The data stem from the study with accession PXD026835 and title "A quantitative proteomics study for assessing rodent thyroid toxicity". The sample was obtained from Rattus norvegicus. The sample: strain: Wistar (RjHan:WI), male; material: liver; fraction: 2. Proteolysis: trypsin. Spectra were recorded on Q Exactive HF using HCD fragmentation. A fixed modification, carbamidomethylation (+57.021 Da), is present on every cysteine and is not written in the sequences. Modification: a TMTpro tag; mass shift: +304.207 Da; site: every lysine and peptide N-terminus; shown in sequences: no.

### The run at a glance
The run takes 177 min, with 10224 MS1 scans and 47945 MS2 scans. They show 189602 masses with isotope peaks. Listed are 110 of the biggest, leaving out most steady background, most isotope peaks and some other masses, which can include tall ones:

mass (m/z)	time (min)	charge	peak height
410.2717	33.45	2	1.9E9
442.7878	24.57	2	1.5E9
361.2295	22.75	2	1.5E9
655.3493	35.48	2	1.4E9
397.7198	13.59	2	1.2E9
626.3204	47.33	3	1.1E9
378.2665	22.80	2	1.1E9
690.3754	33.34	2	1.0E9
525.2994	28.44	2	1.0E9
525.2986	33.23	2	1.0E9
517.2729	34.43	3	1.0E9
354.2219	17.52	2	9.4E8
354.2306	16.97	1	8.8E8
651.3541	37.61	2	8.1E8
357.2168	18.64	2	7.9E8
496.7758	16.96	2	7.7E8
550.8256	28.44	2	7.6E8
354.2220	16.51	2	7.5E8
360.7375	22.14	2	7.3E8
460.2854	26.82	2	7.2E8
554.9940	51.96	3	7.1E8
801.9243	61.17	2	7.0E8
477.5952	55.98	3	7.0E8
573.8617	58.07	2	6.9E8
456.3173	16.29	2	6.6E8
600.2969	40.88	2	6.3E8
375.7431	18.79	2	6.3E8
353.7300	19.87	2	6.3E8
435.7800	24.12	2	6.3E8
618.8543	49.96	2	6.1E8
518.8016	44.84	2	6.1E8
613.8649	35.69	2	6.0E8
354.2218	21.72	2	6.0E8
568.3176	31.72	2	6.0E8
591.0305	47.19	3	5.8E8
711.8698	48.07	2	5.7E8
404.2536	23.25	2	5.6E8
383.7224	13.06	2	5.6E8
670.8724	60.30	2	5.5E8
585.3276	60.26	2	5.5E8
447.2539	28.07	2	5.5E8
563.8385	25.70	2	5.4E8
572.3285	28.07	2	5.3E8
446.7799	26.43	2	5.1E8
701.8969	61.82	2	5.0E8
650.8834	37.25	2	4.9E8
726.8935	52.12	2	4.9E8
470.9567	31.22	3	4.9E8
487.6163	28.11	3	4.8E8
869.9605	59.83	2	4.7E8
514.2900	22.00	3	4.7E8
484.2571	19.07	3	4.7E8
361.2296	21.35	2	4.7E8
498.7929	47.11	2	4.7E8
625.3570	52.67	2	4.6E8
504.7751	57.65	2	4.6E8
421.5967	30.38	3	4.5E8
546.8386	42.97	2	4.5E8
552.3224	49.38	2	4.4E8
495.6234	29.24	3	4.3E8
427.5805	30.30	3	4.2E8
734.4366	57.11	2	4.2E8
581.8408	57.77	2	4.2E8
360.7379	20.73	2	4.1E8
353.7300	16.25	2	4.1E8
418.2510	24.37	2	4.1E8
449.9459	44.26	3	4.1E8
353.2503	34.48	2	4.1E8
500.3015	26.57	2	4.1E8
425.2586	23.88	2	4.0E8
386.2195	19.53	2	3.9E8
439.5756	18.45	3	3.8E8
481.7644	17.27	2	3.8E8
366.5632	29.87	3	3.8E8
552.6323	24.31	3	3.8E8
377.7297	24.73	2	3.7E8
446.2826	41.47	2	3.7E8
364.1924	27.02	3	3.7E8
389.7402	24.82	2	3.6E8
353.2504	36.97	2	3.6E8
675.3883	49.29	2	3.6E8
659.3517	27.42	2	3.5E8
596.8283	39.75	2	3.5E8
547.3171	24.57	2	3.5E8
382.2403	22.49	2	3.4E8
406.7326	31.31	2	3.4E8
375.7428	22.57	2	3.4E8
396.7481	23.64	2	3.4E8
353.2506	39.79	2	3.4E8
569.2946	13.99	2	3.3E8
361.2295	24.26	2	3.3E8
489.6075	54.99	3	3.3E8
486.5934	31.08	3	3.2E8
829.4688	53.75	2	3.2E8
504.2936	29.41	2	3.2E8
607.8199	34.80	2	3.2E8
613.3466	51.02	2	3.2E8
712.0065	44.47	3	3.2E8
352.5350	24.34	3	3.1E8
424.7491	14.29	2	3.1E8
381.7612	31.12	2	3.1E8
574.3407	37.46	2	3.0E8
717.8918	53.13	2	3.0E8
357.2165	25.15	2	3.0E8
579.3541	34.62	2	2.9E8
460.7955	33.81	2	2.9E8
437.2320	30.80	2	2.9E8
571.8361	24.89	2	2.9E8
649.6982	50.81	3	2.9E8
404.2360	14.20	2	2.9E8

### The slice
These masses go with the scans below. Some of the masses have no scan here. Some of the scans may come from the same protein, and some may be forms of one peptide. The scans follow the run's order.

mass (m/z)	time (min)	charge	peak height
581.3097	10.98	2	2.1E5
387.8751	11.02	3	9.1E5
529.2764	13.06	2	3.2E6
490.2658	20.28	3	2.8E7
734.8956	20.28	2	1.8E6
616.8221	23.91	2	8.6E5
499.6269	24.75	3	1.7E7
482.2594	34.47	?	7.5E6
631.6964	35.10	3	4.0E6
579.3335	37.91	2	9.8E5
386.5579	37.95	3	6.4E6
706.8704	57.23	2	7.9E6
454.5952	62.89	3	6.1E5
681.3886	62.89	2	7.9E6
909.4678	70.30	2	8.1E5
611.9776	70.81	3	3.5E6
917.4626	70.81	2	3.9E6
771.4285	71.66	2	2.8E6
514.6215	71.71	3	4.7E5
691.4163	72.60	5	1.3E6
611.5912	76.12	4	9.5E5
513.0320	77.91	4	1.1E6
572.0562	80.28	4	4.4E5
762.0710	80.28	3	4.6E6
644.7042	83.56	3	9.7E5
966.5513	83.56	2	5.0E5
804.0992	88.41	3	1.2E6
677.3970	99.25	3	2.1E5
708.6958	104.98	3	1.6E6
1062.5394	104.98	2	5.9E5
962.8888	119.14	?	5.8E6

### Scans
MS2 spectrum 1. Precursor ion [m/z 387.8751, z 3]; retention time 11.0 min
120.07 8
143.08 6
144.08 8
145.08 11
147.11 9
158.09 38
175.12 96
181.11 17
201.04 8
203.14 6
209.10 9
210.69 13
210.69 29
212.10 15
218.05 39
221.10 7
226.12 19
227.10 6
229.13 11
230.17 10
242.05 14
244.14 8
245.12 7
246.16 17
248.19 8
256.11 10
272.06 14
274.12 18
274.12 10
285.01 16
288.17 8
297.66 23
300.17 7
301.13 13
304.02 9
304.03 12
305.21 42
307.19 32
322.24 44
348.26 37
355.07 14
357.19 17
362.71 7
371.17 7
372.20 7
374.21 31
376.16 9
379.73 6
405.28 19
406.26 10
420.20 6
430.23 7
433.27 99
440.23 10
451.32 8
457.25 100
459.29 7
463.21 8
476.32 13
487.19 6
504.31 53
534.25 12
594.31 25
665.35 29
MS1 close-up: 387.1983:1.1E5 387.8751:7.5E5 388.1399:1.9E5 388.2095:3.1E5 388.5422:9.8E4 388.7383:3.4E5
Top hit: QAHM[Oxidation]QAR (98%)
From: Dipeptidyl peptidase 3 (Dpp3, O55096)
Fragment annotation: 158.09 y1-NH3, 175.12 y1, 229.13 y2-NH3, 246.16 y2, 305.21 tag ion, 357.19 y3-NH3, 374.21 y3, 405.28 a1, 433.27 b1, 457.25 y4-CH4SO, 476.32 a2, 504.31 b2, 594.31 y5-CH4SO, 665.35 y6-CH4SO

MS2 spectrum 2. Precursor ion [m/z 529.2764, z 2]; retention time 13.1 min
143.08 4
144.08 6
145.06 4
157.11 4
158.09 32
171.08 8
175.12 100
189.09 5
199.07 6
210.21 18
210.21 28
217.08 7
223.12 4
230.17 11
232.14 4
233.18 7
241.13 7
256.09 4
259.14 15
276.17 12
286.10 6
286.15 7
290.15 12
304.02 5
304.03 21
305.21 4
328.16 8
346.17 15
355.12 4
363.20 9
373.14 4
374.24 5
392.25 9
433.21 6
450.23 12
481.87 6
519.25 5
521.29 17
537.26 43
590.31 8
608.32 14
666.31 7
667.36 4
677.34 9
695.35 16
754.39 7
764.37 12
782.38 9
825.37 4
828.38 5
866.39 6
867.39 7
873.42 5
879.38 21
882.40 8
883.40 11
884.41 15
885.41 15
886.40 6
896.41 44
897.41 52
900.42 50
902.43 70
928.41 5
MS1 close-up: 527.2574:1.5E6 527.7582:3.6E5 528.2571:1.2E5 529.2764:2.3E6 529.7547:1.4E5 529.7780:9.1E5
Top hit: SESSSTR (99%)
From: Scaffold attachment factor B1 (Safb, O88453) (or a close relative)
Fragment annotation: 157.11 y1-H2O, 158.09 y1-NH3, 175.12 y1, 259.14 y2-NH3, 276.17 y2, 305.21 tag ion, 346.17 y3-NH3, 363.20 y3, 392.25 b1, 433.21 y4-NH3, 450.23 y4, 519.25 y5-H2O, 521.29 b2, 537.26 y5, 590.31 b3-H2O, 608.32 b3, 666.31 y6, 667.36 a4, 677.34 b4-H2O, 695.35 b4, 754.39 a5, 764.37 b5-H2O, 782.38 b5

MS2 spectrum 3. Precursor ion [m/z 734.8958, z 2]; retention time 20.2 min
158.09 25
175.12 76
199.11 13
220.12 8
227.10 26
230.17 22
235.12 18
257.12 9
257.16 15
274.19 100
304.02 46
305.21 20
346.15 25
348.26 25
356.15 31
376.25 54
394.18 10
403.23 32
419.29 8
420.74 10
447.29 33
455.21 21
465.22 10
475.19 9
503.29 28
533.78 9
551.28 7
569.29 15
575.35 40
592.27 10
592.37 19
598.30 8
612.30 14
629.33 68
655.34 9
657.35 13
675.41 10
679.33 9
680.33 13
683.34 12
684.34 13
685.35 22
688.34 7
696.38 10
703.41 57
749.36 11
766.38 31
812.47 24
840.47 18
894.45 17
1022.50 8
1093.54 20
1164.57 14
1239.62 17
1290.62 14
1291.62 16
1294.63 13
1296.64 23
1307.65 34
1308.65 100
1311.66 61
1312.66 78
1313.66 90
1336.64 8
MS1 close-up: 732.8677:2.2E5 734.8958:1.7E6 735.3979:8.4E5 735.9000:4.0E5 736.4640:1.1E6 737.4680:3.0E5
Top hit: AAQQHPEEVR (99%)
From: Dipeptidyl peptidase 3 (Dpp3, O55096)
Fragment annotation: 158.09 y1-NH3, 175.12 y1, 199.11 PE-CO internal, 227.10 PE internal, 235.12 HP internal, 257.12 QQ internal, 257.16 y2-NH3, 274.19 y2, 305.21 tag ion, 348.26 a1, 356.15 PEE internal, 376.25 b1, 394.18 QQH internal, 403.23 y3, 419.29 a2, 420.74 b5(2+), 447.29 b2, 455.21 PEEV internal, 465.22 AQQH internal, 533.78 b7(2+), 575.35 b3, 598.30 b8(2+), 612.30 y5-NH3, 629.33 y5, 675.41 a4, 703.41 b4, 749.36 y6-NH3, 766.38 y6, 812.47 a5, 840.47 b5, 894.45 y7, 1022.50 y8, 1093.54 y9

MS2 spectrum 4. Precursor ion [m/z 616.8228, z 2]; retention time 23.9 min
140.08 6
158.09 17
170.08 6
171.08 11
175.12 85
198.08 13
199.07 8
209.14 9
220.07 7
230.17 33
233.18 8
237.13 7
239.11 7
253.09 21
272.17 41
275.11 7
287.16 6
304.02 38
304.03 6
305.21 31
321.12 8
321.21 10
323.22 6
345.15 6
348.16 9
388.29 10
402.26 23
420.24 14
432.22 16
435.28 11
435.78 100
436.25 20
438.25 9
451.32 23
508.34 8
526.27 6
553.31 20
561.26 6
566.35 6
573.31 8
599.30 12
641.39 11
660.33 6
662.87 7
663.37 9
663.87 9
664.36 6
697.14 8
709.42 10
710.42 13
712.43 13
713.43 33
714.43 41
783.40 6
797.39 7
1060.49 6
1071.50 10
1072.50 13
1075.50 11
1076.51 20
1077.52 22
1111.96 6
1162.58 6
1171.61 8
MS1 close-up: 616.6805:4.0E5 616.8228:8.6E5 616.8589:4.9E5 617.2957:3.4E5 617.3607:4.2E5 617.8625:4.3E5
Top hit: MHVEQER (70%)
From: Scaffold attachment factor B1 (Safb, O88453), if the peptide is right
Fragment annotation: 158.09 y1-NH3, 175.12 y1, 305.21 tag ion, 432.22 y3, 436.25 b1, 561.26 y4, 573.31 b2, 660.33 y5, 797.39 y6

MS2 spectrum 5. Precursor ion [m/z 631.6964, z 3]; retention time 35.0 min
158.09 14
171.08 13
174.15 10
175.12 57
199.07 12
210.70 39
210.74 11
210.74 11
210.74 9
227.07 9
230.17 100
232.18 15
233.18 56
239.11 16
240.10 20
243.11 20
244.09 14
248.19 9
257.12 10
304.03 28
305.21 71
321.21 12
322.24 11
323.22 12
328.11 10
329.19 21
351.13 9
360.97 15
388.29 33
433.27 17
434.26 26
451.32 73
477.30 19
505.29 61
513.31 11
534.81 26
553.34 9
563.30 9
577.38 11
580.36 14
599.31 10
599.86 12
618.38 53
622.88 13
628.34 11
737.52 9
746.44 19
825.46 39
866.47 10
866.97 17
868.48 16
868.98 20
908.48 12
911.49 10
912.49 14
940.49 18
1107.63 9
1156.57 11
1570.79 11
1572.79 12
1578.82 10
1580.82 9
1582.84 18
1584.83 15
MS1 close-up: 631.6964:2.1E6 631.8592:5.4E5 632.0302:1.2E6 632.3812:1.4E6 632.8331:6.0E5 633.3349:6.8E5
Top hit: KTDDGSTEK (99%)
From: Scaffold attachment factor B1 (Safb, O88453)
Fragment annotation: 305.21 tag ion, 451.32 y1, 477.30 b3(2+), 534.81 b4(2+), 580.36 y2, 737.52 b1, 825.46 y5, 940.49 y6, 1107.63 b5-H2O, 1156.57 y8

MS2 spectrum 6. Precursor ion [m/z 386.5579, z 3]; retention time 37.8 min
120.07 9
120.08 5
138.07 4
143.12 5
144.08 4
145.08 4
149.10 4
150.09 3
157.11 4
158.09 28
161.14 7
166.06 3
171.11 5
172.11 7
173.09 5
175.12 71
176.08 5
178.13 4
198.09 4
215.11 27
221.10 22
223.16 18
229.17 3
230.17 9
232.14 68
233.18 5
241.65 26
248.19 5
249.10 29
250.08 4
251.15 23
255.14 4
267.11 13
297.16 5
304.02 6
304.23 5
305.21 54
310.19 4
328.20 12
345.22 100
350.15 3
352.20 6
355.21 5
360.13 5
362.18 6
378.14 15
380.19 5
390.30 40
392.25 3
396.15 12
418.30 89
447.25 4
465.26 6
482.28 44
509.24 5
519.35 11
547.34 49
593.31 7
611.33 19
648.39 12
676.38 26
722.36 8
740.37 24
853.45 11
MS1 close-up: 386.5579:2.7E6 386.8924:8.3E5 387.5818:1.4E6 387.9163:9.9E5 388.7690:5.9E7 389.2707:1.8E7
Top hit: LEEHLGR (99%)
From: Coronin (Coro1b, G3V940)
Fragment annotation: 143.12 LG-CO internal, 157.11 y1-H2O, 158.09 y1-NH3, 171.11 LG internal, 175.12 y1, 215.11 y2-NH3, 223.16 HL-CO internal, 232.14 y2, 241.65 y4(2+), 249.10 EH-H2O internal, 251.15 HL internal, 267.11 EH internal, 297.16 y5-H2O(2+), 305.21 tag ion, 328.20 y3-NH3, 345.22 y3, 362.18 EHL-H2O internal, 378.14 EEH-H2O internal, 380.19 EHL internal, 390.30 a1, 396.15 EEH internal, 418.30 b1, 465.26 y4-NH3, 482.28 y4, 509.24 EEHL internal, 519.35 a2, 547.34 b2, 593.31 y5-H2O, 611.33 y5, 648.39 a3, 676.38 b3, 722.36 y6-H2O, 740.37 y6

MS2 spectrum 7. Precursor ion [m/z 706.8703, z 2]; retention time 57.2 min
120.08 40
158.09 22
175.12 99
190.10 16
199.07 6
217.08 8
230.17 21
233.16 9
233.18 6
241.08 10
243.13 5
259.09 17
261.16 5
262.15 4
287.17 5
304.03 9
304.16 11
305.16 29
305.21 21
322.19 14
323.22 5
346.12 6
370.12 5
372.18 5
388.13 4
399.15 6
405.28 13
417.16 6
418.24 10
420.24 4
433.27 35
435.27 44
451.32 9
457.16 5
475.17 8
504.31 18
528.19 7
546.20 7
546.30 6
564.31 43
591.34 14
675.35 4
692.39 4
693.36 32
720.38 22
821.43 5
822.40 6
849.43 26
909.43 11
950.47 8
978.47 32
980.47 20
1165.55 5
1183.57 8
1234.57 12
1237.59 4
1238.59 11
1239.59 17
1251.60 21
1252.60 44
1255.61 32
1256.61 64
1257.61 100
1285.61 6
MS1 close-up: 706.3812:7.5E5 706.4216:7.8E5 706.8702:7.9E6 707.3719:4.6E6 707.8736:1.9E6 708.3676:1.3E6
Top hit: QASEEELFR (99%)
From: Probable imidazolonepropionase (Amdhd1, D4AAV1)
Fragment annotation: 120.08 imm. F, 158.09 y1-NH3, 175.12 y1, 199.07 SE-H2O internal, 217.08 SE internal, 233.16 LF-CO internal, 241.08 EE-H2O internal, 243.13 EL internal, 259.09 EE internal, 261.16 LF internal, 305.16 y2-NH3, 305.21 tag ion, 322.19 y2, 346.12 SEE internal, 370.12 EEE-H2O internal, 372.18 EEL internal, 388.13 EEE internal, 405.28 a1, 417.16 ASEE internal, 418.24 y3-NH3, 433.27 b1, 435.27 y3, 475.17 SEEE internal, 504.31 b2, 546.30 y4-H2O, 564.31 y4, 591.34 b3, 675.35 y5-H2O, 692.39 a4, 693.36 y5, 720.38 b4, 821.43 a5, 822.40 y6, 849.43 b5, 909.43 y7, 950.47 a6, 978.47 b6, 980.47 y8

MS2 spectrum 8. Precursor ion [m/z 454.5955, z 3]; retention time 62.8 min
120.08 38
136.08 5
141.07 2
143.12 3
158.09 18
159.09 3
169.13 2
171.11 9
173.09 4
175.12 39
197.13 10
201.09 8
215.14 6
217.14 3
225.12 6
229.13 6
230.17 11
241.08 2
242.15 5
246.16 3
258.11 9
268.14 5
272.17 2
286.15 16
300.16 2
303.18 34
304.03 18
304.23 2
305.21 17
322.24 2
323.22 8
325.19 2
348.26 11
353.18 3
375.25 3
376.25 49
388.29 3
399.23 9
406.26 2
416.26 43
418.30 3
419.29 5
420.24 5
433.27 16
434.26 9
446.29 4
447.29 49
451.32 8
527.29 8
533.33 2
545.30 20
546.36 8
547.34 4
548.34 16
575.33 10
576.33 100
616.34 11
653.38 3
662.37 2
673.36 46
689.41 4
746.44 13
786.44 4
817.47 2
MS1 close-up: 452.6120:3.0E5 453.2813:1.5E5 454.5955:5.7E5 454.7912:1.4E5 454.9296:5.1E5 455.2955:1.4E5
Top hit: AAELGAELGAR (99%)
From: Probable imidazolonepropionase (Amdhd1, D4AAV1)
Fragment annotation: 143.12 LG-CO internal, 158.09 y1-NH3, 171.11 LG internal, 173.09 AE-CO internal, 175.12 y1, 201.09 AE internal, 229.13 y2-NH3, 242.15 LGA internal, 246.16 y2, 258.11 GAE internal, 286.15 y3-NH3, 300.16 ELG internal, 303.18 y3, 305.21 tag ion, 348.26 a1, 376.25 b1, 399.23 y4-NH3, 416.26 y4, 419.29 a2, 447.29 b2, 527.29 y5-H2O, 545.30 y5, 548.34 a3, 576.33 b3, 616.34 y6, 673.36 y7, 689.41 b4, 746.44 b5, 786.44 y8, 817.47 b6

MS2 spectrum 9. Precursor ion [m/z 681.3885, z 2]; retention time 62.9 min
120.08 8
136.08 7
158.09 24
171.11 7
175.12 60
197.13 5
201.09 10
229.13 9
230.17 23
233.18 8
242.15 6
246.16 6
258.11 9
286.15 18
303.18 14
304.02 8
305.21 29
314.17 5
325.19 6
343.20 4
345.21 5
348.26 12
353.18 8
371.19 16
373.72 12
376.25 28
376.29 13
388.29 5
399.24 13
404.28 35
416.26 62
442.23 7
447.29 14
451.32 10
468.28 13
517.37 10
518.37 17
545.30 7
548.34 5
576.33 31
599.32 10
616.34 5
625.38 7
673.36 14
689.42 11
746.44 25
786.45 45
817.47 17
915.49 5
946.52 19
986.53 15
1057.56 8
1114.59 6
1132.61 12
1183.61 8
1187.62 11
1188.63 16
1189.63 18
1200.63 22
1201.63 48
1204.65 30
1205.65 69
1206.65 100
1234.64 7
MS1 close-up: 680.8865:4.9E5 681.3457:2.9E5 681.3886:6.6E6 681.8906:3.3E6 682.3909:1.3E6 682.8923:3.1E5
The same neutral mass as scan 8, at another charge and at about the same time. Shared peaks include scan 8's y1, y2, y3, y4, y5, y6, y7 and y8.
Top hit: AAELGAELGAR (99%)
From: Probable imidazolonepropionase (Amdhd1, D4AAV1)
Fragment annotation: 158.09 y1-NH3, 171.11 LG internal, 175.12 y1, 201.09 AE internal, 229.13 y2-NH3, 242.15 LGA internal, 246.16 y2, 258.11 GAE internal, 286.15 y3-NH3, 303.18 y3, 305.21 tag ion, 314.17 AEL internal, 348.26 a1, 371.19 AELG internal, 376.25 b1, 399.24 y4-NH3, 416.26 y4, 447.29 b2, 545.30 y5, 548.34 a3, 576.33 b3, 599.32 y6-NH3, 616.34 y6, 673.36 y7, 689.42 b4, 746.44 b5, 786.45 y8, 817.47 b6, 915.49 y9, 946.52 b7, 986.53 y10

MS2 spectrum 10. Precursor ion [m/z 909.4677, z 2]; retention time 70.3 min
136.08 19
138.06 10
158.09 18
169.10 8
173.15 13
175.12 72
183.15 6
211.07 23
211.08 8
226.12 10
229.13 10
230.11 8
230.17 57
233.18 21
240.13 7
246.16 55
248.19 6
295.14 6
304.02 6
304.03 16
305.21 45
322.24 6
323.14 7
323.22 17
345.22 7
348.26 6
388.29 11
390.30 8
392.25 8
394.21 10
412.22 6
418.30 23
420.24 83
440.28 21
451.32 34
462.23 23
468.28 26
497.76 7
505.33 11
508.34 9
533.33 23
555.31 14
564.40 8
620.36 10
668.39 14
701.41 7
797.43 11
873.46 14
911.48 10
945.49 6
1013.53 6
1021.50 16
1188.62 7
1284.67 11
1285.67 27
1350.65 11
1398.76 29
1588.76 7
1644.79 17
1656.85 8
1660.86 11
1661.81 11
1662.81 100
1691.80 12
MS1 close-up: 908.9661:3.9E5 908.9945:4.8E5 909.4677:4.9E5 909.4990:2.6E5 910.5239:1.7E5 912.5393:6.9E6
Top hit: YSLENTLTESEAR via the M+1 peak (99%)
Fragment annotation: 136.08 imm. Y, 158.09 y1-NH3, 175.12 y1, 229.13 y2-NH3, 246.16 y2, 305.21 tag ion, 440.28 a1, 462.23 y4, 468.28 b1, 555.31 b2, 668.39 b3, 797.43 b4, 911.48 b5

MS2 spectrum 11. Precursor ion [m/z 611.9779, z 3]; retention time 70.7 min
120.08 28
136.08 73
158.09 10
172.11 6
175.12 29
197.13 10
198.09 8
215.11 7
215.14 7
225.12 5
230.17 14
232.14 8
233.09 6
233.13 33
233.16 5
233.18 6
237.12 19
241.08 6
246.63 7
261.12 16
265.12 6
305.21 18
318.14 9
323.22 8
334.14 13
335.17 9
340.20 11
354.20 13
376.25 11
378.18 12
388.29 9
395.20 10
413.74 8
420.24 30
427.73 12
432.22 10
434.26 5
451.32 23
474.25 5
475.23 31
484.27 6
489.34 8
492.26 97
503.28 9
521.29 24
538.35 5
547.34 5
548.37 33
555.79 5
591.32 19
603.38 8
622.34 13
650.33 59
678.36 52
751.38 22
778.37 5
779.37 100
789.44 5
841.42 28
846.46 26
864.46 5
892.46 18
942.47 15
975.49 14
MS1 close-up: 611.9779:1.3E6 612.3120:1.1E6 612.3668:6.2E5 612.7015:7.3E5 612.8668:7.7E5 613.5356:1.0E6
Top hit: DTEELTYSVPYGR (99%)
From: Murinoglobulin-1 (Mug1, Q03626) (or a close relative)
Fragment annotation: 136.08 imm. Y, 158.09 y1-NH3, 175.12 y1, 197.13 VP internal, 215.11 y2-NH3, 215.14 LT internal, 232.14 y2, 233.13 PY-CO internal, 237.12 TY-CO internal, 246.63 y4(2+), 261.12 PY internal, 265.12 TY internal, 305.21 tag ion, 318.14 PYG internal, 378.18 y3-NH3, 395.20 y3, 420.24 b1, 474.25 y4-H2O, 475.23 y4-NH3, 492.26 y4, 503.28 b2-H2O, 521.29 b2, 591.32 y5, 622.34 a3, 650.33 b3, 678.36 y6, 751.38 a4, 779.37 b4, 841.42 y7, 864.46 a5, 892.46 b5, 942.47 y8, 975.49 b6-H2O

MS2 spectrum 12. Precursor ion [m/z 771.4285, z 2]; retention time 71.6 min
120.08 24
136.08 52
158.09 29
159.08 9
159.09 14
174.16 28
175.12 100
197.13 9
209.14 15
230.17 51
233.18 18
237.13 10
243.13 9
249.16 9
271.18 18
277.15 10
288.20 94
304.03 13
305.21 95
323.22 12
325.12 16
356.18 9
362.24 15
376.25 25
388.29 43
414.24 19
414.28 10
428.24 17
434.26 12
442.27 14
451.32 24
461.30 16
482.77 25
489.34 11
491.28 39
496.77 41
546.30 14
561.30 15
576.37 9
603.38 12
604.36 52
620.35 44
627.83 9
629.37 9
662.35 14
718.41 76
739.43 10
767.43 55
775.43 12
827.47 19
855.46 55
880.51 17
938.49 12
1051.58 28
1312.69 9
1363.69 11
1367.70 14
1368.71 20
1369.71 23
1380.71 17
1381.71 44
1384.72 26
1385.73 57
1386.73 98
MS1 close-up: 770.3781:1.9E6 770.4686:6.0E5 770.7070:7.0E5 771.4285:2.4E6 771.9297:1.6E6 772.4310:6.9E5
Top hit: GELYLTGSELR (99%)
From: Probable imidazolonepropionase (Amdhd1, D4AAV1)
Fragment annotation: 136.08 imm. Y, 158.09 y1-NH3, 175.12 y1, 271.18 y2-NH3, 288.20 y2, 305.21 tag ion, 362.24 b1, 491.28 b2, 561.30 y5, 576.37 a3, 604.36 b3, 662.35 y6, 739.43 a4, 767.43 b4, 775.43 y7, 880.51 b5, 938.49 y8, 1051.58 y9

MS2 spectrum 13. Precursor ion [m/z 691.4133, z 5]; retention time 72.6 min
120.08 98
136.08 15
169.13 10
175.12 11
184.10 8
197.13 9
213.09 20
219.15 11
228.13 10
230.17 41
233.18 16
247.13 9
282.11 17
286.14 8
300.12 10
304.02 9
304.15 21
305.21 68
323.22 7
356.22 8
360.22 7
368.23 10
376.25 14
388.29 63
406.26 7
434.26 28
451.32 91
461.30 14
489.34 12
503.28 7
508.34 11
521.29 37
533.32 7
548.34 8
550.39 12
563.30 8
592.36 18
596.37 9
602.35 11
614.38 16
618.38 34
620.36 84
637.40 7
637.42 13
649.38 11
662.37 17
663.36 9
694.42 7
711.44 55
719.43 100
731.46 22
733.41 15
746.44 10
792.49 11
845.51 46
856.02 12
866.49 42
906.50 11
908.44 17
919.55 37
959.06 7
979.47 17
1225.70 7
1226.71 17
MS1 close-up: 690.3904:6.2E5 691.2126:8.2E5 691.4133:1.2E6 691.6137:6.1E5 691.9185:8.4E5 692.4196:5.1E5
Top hit: ESVVFVQTDKPVYKPGQSVK via the M+1 peak (99%)
From: Murinoglobulin-1 (Mug1, Q03626)
Fragment annotation: 120.08 imm. F, 136.08 imm. Y, 169.13 PV-CO internal, 197.13 PV internal, 228.13 VQ internal, 305.21 tag ion, 406.26 a1, 434.26 b1, 451.32 y1, 503.28 b2-H2O, 521.29 b2, 548.34 DK internal, 550.39 y2, 592.36 a3, 596.37 YK internal, 602.35 b3-H2O, 620.36 b3, 637.42 y3, 649.38 TDK internal, 719.43 b4, 746.44 TDKP internal, 792.49 KPVY internal, 856.02 y10(2+), 866.49 b5, 919.55 y6

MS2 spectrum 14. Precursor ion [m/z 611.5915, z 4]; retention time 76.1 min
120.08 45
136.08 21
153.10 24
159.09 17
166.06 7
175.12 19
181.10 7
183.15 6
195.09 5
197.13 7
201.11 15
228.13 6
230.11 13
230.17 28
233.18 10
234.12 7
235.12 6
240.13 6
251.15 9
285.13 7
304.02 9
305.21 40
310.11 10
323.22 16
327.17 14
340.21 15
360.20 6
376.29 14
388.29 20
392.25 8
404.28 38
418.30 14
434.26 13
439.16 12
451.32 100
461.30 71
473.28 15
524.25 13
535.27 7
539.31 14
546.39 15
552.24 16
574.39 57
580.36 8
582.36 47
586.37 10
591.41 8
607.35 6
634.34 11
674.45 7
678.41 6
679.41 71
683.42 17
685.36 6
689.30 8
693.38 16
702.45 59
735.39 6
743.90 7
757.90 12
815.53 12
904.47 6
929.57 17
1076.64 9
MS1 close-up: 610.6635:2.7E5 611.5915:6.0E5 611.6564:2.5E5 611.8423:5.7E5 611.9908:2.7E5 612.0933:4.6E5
Top hit: VGLQINFHGDELHPMK (99%)
From: Probable imidazolonepropionase (Amdhd1, D4AAV1)
Fragment annotation: 120.08 imm. F, 195.09 HG internal, 228.13 IN internal, 235.12 HP internal, 251.15 LH internal, 285.13 FH internal, 305.21 tag ion, 310.11 HGD internal, 340.21 y3(2+), 376.29 a1, 404.28 b1, 439.16 HGDE internal, 451.32 y1, 461.30 b2, 546.39 a3, 574.39 b3, 582.36 y2, 607.35 b8(2+), 674.45 a4, 679.41 y3, 693.38 b10(2+), 702.45 b4, 757.90 b11(2+), 815.53 b5, 929.57 b6, 1076.64 b7

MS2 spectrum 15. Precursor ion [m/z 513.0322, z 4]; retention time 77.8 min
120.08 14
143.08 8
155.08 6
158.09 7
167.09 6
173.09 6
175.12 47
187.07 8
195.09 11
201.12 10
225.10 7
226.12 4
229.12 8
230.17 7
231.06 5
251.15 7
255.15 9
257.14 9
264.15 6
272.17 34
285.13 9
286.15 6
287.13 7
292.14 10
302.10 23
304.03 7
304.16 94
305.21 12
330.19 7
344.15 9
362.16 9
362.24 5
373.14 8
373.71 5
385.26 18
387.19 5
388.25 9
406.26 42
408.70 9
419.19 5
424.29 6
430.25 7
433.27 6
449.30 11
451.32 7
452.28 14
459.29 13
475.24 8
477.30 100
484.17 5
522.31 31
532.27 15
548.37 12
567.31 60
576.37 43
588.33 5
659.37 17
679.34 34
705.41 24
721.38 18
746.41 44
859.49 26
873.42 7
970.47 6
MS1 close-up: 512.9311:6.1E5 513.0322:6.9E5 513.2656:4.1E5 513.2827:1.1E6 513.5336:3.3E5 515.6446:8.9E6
Top hit: TAVEAADDIISHHLPR (99%)
From: Probable imidazolonepropionase (Amdhd1, D4AAV1)
Fragment annotation: 143.08 AA internal, 158.09 y1-NH3, 175.12 y1, 187.07 AD internal, 201.12 IS internal, 225.10 SH internal, 229.12 VE internal, 231.06 DD internal, 251.15 HL internal, 255.15 y2-NH3, 272.17 y2, 302.10 ADD internal, 305.21 tag ion, 330.19 y5(2+), 344.15 DDI internal, 362.16 SHH internal, 373.14 AADD internal, 373.71 y6(2+), 385.26 y3, 406.26 b1, 430.25 y7(2+), 449.30 a2, 459.29 b2-H2O, 475.24 ISHH internal, 477.30 b2, 522.31 y4, 548.37 a3, 576.37 b3, 659.37 y5, 705.41 b4, 746.41 y6, 859.49 y7

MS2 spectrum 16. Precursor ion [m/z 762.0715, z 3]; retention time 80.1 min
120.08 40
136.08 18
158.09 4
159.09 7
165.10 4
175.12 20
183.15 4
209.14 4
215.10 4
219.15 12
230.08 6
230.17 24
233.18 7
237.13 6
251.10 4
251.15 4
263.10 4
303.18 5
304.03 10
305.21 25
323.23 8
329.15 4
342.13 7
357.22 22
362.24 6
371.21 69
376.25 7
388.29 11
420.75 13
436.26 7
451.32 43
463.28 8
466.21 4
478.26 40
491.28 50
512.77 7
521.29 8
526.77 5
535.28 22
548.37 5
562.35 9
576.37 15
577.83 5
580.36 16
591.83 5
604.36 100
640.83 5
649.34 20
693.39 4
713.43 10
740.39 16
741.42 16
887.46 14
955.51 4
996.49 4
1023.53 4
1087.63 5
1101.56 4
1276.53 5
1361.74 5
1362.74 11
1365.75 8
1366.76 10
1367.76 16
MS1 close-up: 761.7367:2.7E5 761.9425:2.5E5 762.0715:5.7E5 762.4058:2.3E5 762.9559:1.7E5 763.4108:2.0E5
Top hit: GELHVDNIDVFCEK via the M+1 peak (99%)
From: Probable imidazolonepropionase (Amdhd1, D4AAV1)
Fragment annotation: 120.08 imm. F, 209.14 HV-CO internal, 215.10 VD internal, 230.08 DN internal, 237.13 HV internal, 251.15 LH internal, 305.21 tag ion, 329.15 VDN internal, 362.24 b1, 371.21 b4(2+), 420.75 b5(2+), 451.32 y1, 463.28 a2, 466.21 HVDN internal, 478.26 b6(2+), 491.28 b2, 526.77 b7-NH3(2+), 535.28 b7(2+), 562.35 y2-H2O, 576.37 a3, 580.36 y2, 591.83 b8(2+), 604.36 b3, 640.83 b9-NH3(2+), 649.34 b9(2+), 713.43 a4, 740.39 y3, 741.42 b4, 887.46 y4, 955.51 b6, 1101.56 y6

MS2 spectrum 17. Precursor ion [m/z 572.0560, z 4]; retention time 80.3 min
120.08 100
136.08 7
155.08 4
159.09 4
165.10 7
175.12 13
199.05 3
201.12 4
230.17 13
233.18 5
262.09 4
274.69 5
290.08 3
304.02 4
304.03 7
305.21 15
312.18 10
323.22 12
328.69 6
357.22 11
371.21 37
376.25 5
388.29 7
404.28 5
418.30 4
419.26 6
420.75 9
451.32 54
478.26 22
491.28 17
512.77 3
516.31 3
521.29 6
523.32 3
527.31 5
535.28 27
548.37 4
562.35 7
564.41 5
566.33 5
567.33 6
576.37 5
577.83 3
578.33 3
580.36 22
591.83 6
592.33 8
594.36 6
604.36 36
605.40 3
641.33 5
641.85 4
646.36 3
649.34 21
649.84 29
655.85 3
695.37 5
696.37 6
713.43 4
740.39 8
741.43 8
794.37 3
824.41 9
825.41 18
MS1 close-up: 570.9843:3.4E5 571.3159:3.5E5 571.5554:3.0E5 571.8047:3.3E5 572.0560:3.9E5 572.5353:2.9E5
Top hit: GELHVDNIDVFCEK via the M+2 peak (99%)
From: Probable imidazolonepropionase (Amdhd1, D4AAV1)
Fragment annotation: 120.08 imm. F, 262.09 CE-CO internal, 290.08 CE internal, 305.21 tag ion, 371.21 b4(2+), 420.75 b5(2+), 451.32 y1, 478.26 b6(2+), 491.28 b2, 535.28 b7(2+), 562.35 y2-H2O, 576.37 a3, 580.36 y2, 591.83 b8(2+), 592.33 b8(2+)+i, 604.36 b3, 641.33 y13(3+), 649.34 b9(2+), 649.84 b9(2+)+i, 713.43 a4, 740.39 y3, 741.43 b4

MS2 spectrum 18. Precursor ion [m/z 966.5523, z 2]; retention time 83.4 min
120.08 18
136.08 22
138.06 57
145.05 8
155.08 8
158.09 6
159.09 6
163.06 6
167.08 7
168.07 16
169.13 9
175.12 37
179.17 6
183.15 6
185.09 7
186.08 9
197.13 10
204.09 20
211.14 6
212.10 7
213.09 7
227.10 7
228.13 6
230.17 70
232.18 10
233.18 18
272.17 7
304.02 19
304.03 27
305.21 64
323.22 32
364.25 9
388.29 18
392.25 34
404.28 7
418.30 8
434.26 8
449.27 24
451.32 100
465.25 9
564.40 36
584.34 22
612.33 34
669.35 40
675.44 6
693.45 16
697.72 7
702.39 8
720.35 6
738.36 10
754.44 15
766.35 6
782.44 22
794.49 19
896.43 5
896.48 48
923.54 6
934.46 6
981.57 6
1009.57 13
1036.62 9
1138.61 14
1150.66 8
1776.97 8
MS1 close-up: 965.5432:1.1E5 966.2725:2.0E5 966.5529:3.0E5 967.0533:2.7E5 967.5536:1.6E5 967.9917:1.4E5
Top hit: SGYGLNLETELK (99%)
From: Probable imidazolonepropionase (Amdhd1, D4AAV1)
Fragment annotation: 136.08 imm. Y, 228.13 LN internal, 305.21 tag ion, 364.25 a1, 392.25 b1, 449.27 b2, 451.32 y1, 564.40 y2, 584.34 a3, 612.33 b3, 669.35 b4, 675.44 y3-H2O, 693.45 y3, 754.44 a5, 782.44 b5, 794.49 y4, 896.48 b6, 923.54 y5, 981.57 a7, 1009.57 b7, 1036.62 y6, 1138.61 b8, 1150.66 y7

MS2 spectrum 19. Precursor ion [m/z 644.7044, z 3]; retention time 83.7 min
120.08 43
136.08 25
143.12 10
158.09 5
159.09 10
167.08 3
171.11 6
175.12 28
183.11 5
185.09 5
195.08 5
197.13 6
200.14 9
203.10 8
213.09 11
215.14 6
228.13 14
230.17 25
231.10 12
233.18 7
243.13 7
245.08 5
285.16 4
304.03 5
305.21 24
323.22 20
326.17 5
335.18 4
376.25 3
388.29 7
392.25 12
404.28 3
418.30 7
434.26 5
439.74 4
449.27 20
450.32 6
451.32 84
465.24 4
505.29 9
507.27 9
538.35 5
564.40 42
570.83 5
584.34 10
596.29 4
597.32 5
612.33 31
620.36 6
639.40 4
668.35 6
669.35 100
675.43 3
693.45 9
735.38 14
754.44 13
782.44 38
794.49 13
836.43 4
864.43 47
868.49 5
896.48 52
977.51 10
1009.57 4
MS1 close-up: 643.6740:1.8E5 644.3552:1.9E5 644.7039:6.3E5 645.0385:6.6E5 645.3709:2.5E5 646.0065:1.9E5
The same neutral mass as scan 18, at another charge and at about the same time. Shared peaks include scan 18's b4, b5, b6, b7, y1, y2, y3 and y4.
Top hit: SGYGLNLETELK (99%)
From: Probable imidazolonepropionase (Amdhd1, D4AAV1)
Fragment annotation: 136.08 imm. Y, 143.12 GL-CO internal, 171.11 GL internal, 200.14 LN-CO internal, 203.10 ET-CO internal, 213.09 ET-H2O internal, 215.14 LE-CO internal, 228.13 LN internal, 231.10 ET internal, 243.13 LE internal, 285.16 GLN internal, 305.21 tag ion, 392.25 b1, 449.27 b2, 451.32 y1, 564.40 y2, 584.34 a3, 612.33 b3, 669.35 b4, 675.43 y3-H2O, 693.45 y3, 754.44 a5, 782.44 b5, 794.49 y4, 868.49 a6, 896.48 b6, 1009.57 b7

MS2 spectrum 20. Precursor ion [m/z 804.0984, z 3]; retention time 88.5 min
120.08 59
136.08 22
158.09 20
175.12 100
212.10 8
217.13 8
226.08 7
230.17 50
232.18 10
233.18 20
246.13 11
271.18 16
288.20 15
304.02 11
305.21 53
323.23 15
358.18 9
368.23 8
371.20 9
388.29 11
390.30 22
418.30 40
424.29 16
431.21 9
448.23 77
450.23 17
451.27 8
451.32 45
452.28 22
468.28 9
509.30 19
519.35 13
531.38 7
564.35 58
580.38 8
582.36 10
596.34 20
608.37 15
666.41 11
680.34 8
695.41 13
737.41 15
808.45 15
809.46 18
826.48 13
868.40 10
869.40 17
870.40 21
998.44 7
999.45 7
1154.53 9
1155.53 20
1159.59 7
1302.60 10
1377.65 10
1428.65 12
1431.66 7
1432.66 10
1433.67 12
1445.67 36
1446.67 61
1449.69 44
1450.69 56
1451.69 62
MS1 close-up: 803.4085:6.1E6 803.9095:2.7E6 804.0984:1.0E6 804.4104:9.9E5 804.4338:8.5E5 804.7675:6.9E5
Top hit: LTFMEEEDKDLYIR (99%)
From: Dipeptidyl peptidase 3 (Dpp3, O55096)
Fragment annotation: 120.08 imm. F, 136.08 imm. Y, 158.09 y1-NH3, 175.12 y1, 271.18 y2-NH3, 288.20 y2, 305.21 tag ion, 390.30 a1, 418.30 b1, 451.27 y3, 519.35 b2, 564.35 y4, 666.41 b3
Probably co-isolated: FGVEAFSDCLR [z=2] - 448.23 y3, 509.30 b2, 608.37 b3, 737.41 b4, 808.45 b5, 868.40 y7

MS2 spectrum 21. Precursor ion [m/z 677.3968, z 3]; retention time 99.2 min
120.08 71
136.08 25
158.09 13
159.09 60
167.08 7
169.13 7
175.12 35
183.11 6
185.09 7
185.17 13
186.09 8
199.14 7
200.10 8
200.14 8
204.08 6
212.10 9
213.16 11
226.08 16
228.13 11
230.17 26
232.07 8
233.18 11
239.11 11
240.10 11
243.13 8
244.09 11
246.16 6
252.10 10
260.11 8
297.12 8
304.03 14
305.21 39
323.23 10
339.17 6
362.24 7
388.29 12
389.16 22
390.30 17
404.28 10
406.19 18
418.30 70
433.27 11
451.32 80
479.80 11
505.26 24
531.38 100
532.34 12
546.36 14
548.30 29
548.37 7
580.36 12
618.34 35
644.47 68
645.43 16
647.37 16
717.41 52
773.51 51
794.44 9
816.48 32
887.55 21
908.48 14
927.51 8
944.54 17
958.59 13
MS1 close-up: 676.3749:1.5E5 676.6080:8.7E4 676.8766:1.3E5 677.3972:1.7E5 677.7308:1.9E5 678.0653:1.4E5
Top hit: LLLENAQQVVLVCAR (99%)
From: Probable imidazolonepropionase (Amdhd1, D4AAV1)
Fragment annotation: 158.09 y1-NH3, 175.12 y1, 185.17 VL-CO internal, 186.09 NA internal, 199.14 VV internal, 200.10 AQ internal, 200.14 QV-CO internal, 204.08 CA-CO internal, 213.16 VL internal, 226.08 EN-H2O internal, 228.13 QV internal, 232.07 CA internal, 243.13 LE internal, 244.09 EN internal, 246.16 y2, 260.11 VC internal, 305.21 tag ion, 389.16 y3-NH3, 390.30 a1, 406.19 y3, 418.30 b1, 505.26 y4, 531.38 b2, 618.34 y5, 644.47 b3, 717.41 y6, 773.51 b4, 816.48 y7, 887.55 b5, 927.51 y8-NH3, 944.54 y8, 958.59 b6

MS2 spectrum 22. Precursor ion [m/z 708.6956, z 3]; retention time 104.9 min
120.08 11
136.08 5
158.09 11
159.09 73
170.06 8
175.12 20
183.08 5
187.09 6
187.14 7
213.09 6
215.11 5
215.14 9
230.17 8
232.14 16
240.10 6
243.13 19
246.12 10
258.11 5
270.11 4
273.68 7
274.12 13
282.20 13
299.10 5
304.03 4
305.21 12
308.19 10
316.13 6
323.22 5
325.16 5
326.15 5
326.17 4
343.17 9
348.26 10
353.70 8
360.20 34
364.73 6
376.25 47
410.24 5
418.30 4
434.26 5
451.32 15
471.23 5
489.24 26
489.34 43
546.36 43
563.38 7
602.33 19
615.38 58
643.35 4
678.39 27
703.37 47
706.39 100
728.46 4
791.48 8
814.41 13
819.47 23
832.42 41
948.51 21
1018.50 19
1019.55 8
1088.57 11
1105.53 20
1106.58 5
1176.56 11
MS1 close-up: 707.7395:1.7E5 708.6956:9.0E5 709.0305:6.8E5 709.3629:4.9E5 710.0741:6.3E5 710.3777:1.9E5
Top hit: ALGCLEASWETIEQGR (99%)
From: Murinoglobulin-1 (Mug1, Q03626) (or a close relative)
Fragment annotation: 158.09 y1-NH3, 159.09 imm. W, 175.12 y1, 187.14 TI-CO internal, 215.11 y2-NH3, 215.14 TI internal, 232.14 y2, 240.10 EQ-H2O internal, 243.13 LE internal, 246.12 SW-CO internal, 258.11 EQ internal, 274.12 SW internal, 305.21 tag ion, 316.13 WE internal, 343.17 y3-NH3, 348.26 a1, 360.20 y3, 376.25 b1, 471.23 y4-H2O, 489.24 y4, 489.34 b2, 546.36 b3, 602.33 y5, 678.39 a4, 703.37 y6, 706.39 b4, 791.48 a5, 814.41 y7-H2O, 819.47 b5, 832.42 y7, 948.51 b6, 1018.50 y8, 1019.55 b7, 1088.57 b8-H2O, 1105.53 y9, 1106.58 b8, 1176.56 y10

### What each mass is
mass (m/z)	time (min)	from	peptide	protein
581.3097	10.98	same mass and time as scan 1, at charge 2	QAHM[Oxidation]QAR	Dpp3
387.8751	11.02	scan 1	QAHM[Oxidation]QAR	Dpp3
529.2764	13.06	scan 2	SESSSTR	Safb (or a close relative)
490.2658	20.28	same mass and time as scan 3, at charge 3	AAQQHPEEVR	Dpp3
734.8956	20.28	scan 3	AAQQHPEEVR	Dpp3
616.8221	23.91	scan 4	MHVEQER (uncertain)	Safb, if the peptide is right
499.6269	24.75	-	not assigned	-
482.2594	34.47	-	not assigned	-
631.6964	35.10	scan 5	KTDDGSTEK	Safb
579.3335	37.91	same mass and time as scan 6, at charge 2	LEEHLGR	Coro1b
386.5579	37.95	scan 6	LEEHLGR	Coro1b
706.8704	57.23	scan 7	QASEEELFR	Amdhd1
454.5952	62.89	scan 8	AAELGAELGAR	Amdhd1
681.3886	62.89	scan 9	AAELGAELGAR	Amdhd1
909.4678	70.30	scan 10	YSLENTLTESEAR via the M+1 peak	-
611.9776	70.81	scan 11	DTEELTYSVPYGR	Mug1 (or a close relative)
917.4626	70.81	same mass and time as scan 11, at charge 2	DTEELTYSVPYGR	Mug1 (or a close relative)
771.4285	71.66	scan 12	GELYLTGSELR	Amdhd1
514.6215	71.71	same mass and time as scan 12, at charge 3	GELYLTGSELR	Amdhd1
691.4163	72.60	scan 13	ESVVFVQTDKPVYKPGQSVK via the M+1 peak	Mug1
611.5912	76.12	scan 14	VGLQINFHGDELHPMK	Amdhd1
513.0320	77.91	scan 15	TAVEAADDIISHHLPR	Amdhd1
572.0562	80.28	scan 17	GELHVDNIDVFCEK via the M+2 peak	Amdhd1
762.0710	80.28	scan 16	GELHVDNIDVFCEK via the M+1 peak	Amdhd1
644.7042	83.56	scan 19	SGYGLNLETELK	Amdhd1
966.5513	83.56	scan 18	SGYGLNLETELK	Amdhd1
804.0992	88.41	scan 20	LTFMEEEDKDLYIR	Dpp3
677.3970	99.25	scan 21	LLLENAQQVVLVCAR	Amdhd1
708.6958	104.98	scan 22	ALGCLEASWETIEQGR	Mug1 (or a close relative)
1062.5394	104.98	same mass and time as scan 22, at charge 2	ALGCLEASWETIEQGR	Mug1 (or a close relative)
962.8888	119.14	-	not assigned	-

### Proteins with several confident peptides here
- Scans 1, 3 and 20: 3 peptides of Dipeptidyl peptidase 3 (Dpp3, O55096). These scans cover residues 132-141, 424-437 and 566-572 of its 738 residues.
- Scans 2 and 5: 2 peptides of Scaffold attachment factor B1 (Safb, O88453). These scans cover residues 296-302 and 549-557 of its 931 residues. 1 of the peptides could also come from a close relative. Scan 4 may belong here too.
- Scans 7, 8, 9, 12, 14, 15, 16, 17, 18, 19 and 21: 8 peptides of Probable imidazolonepropionase (Amdhd1, D4AAV1). These scans cover residues 92-117, 213-221, 242-253, 284-299, 307-320 and 338-364 of its 511 residues.
- Scans 11, 13 and 22: 3 peptides of Murinoglobulin-1 (Mug1, Q03626). These scans cover residues 126-145, 650-662 and 1137-1152 of its 1487 residues. 2 of the peptides could also come from a close relative.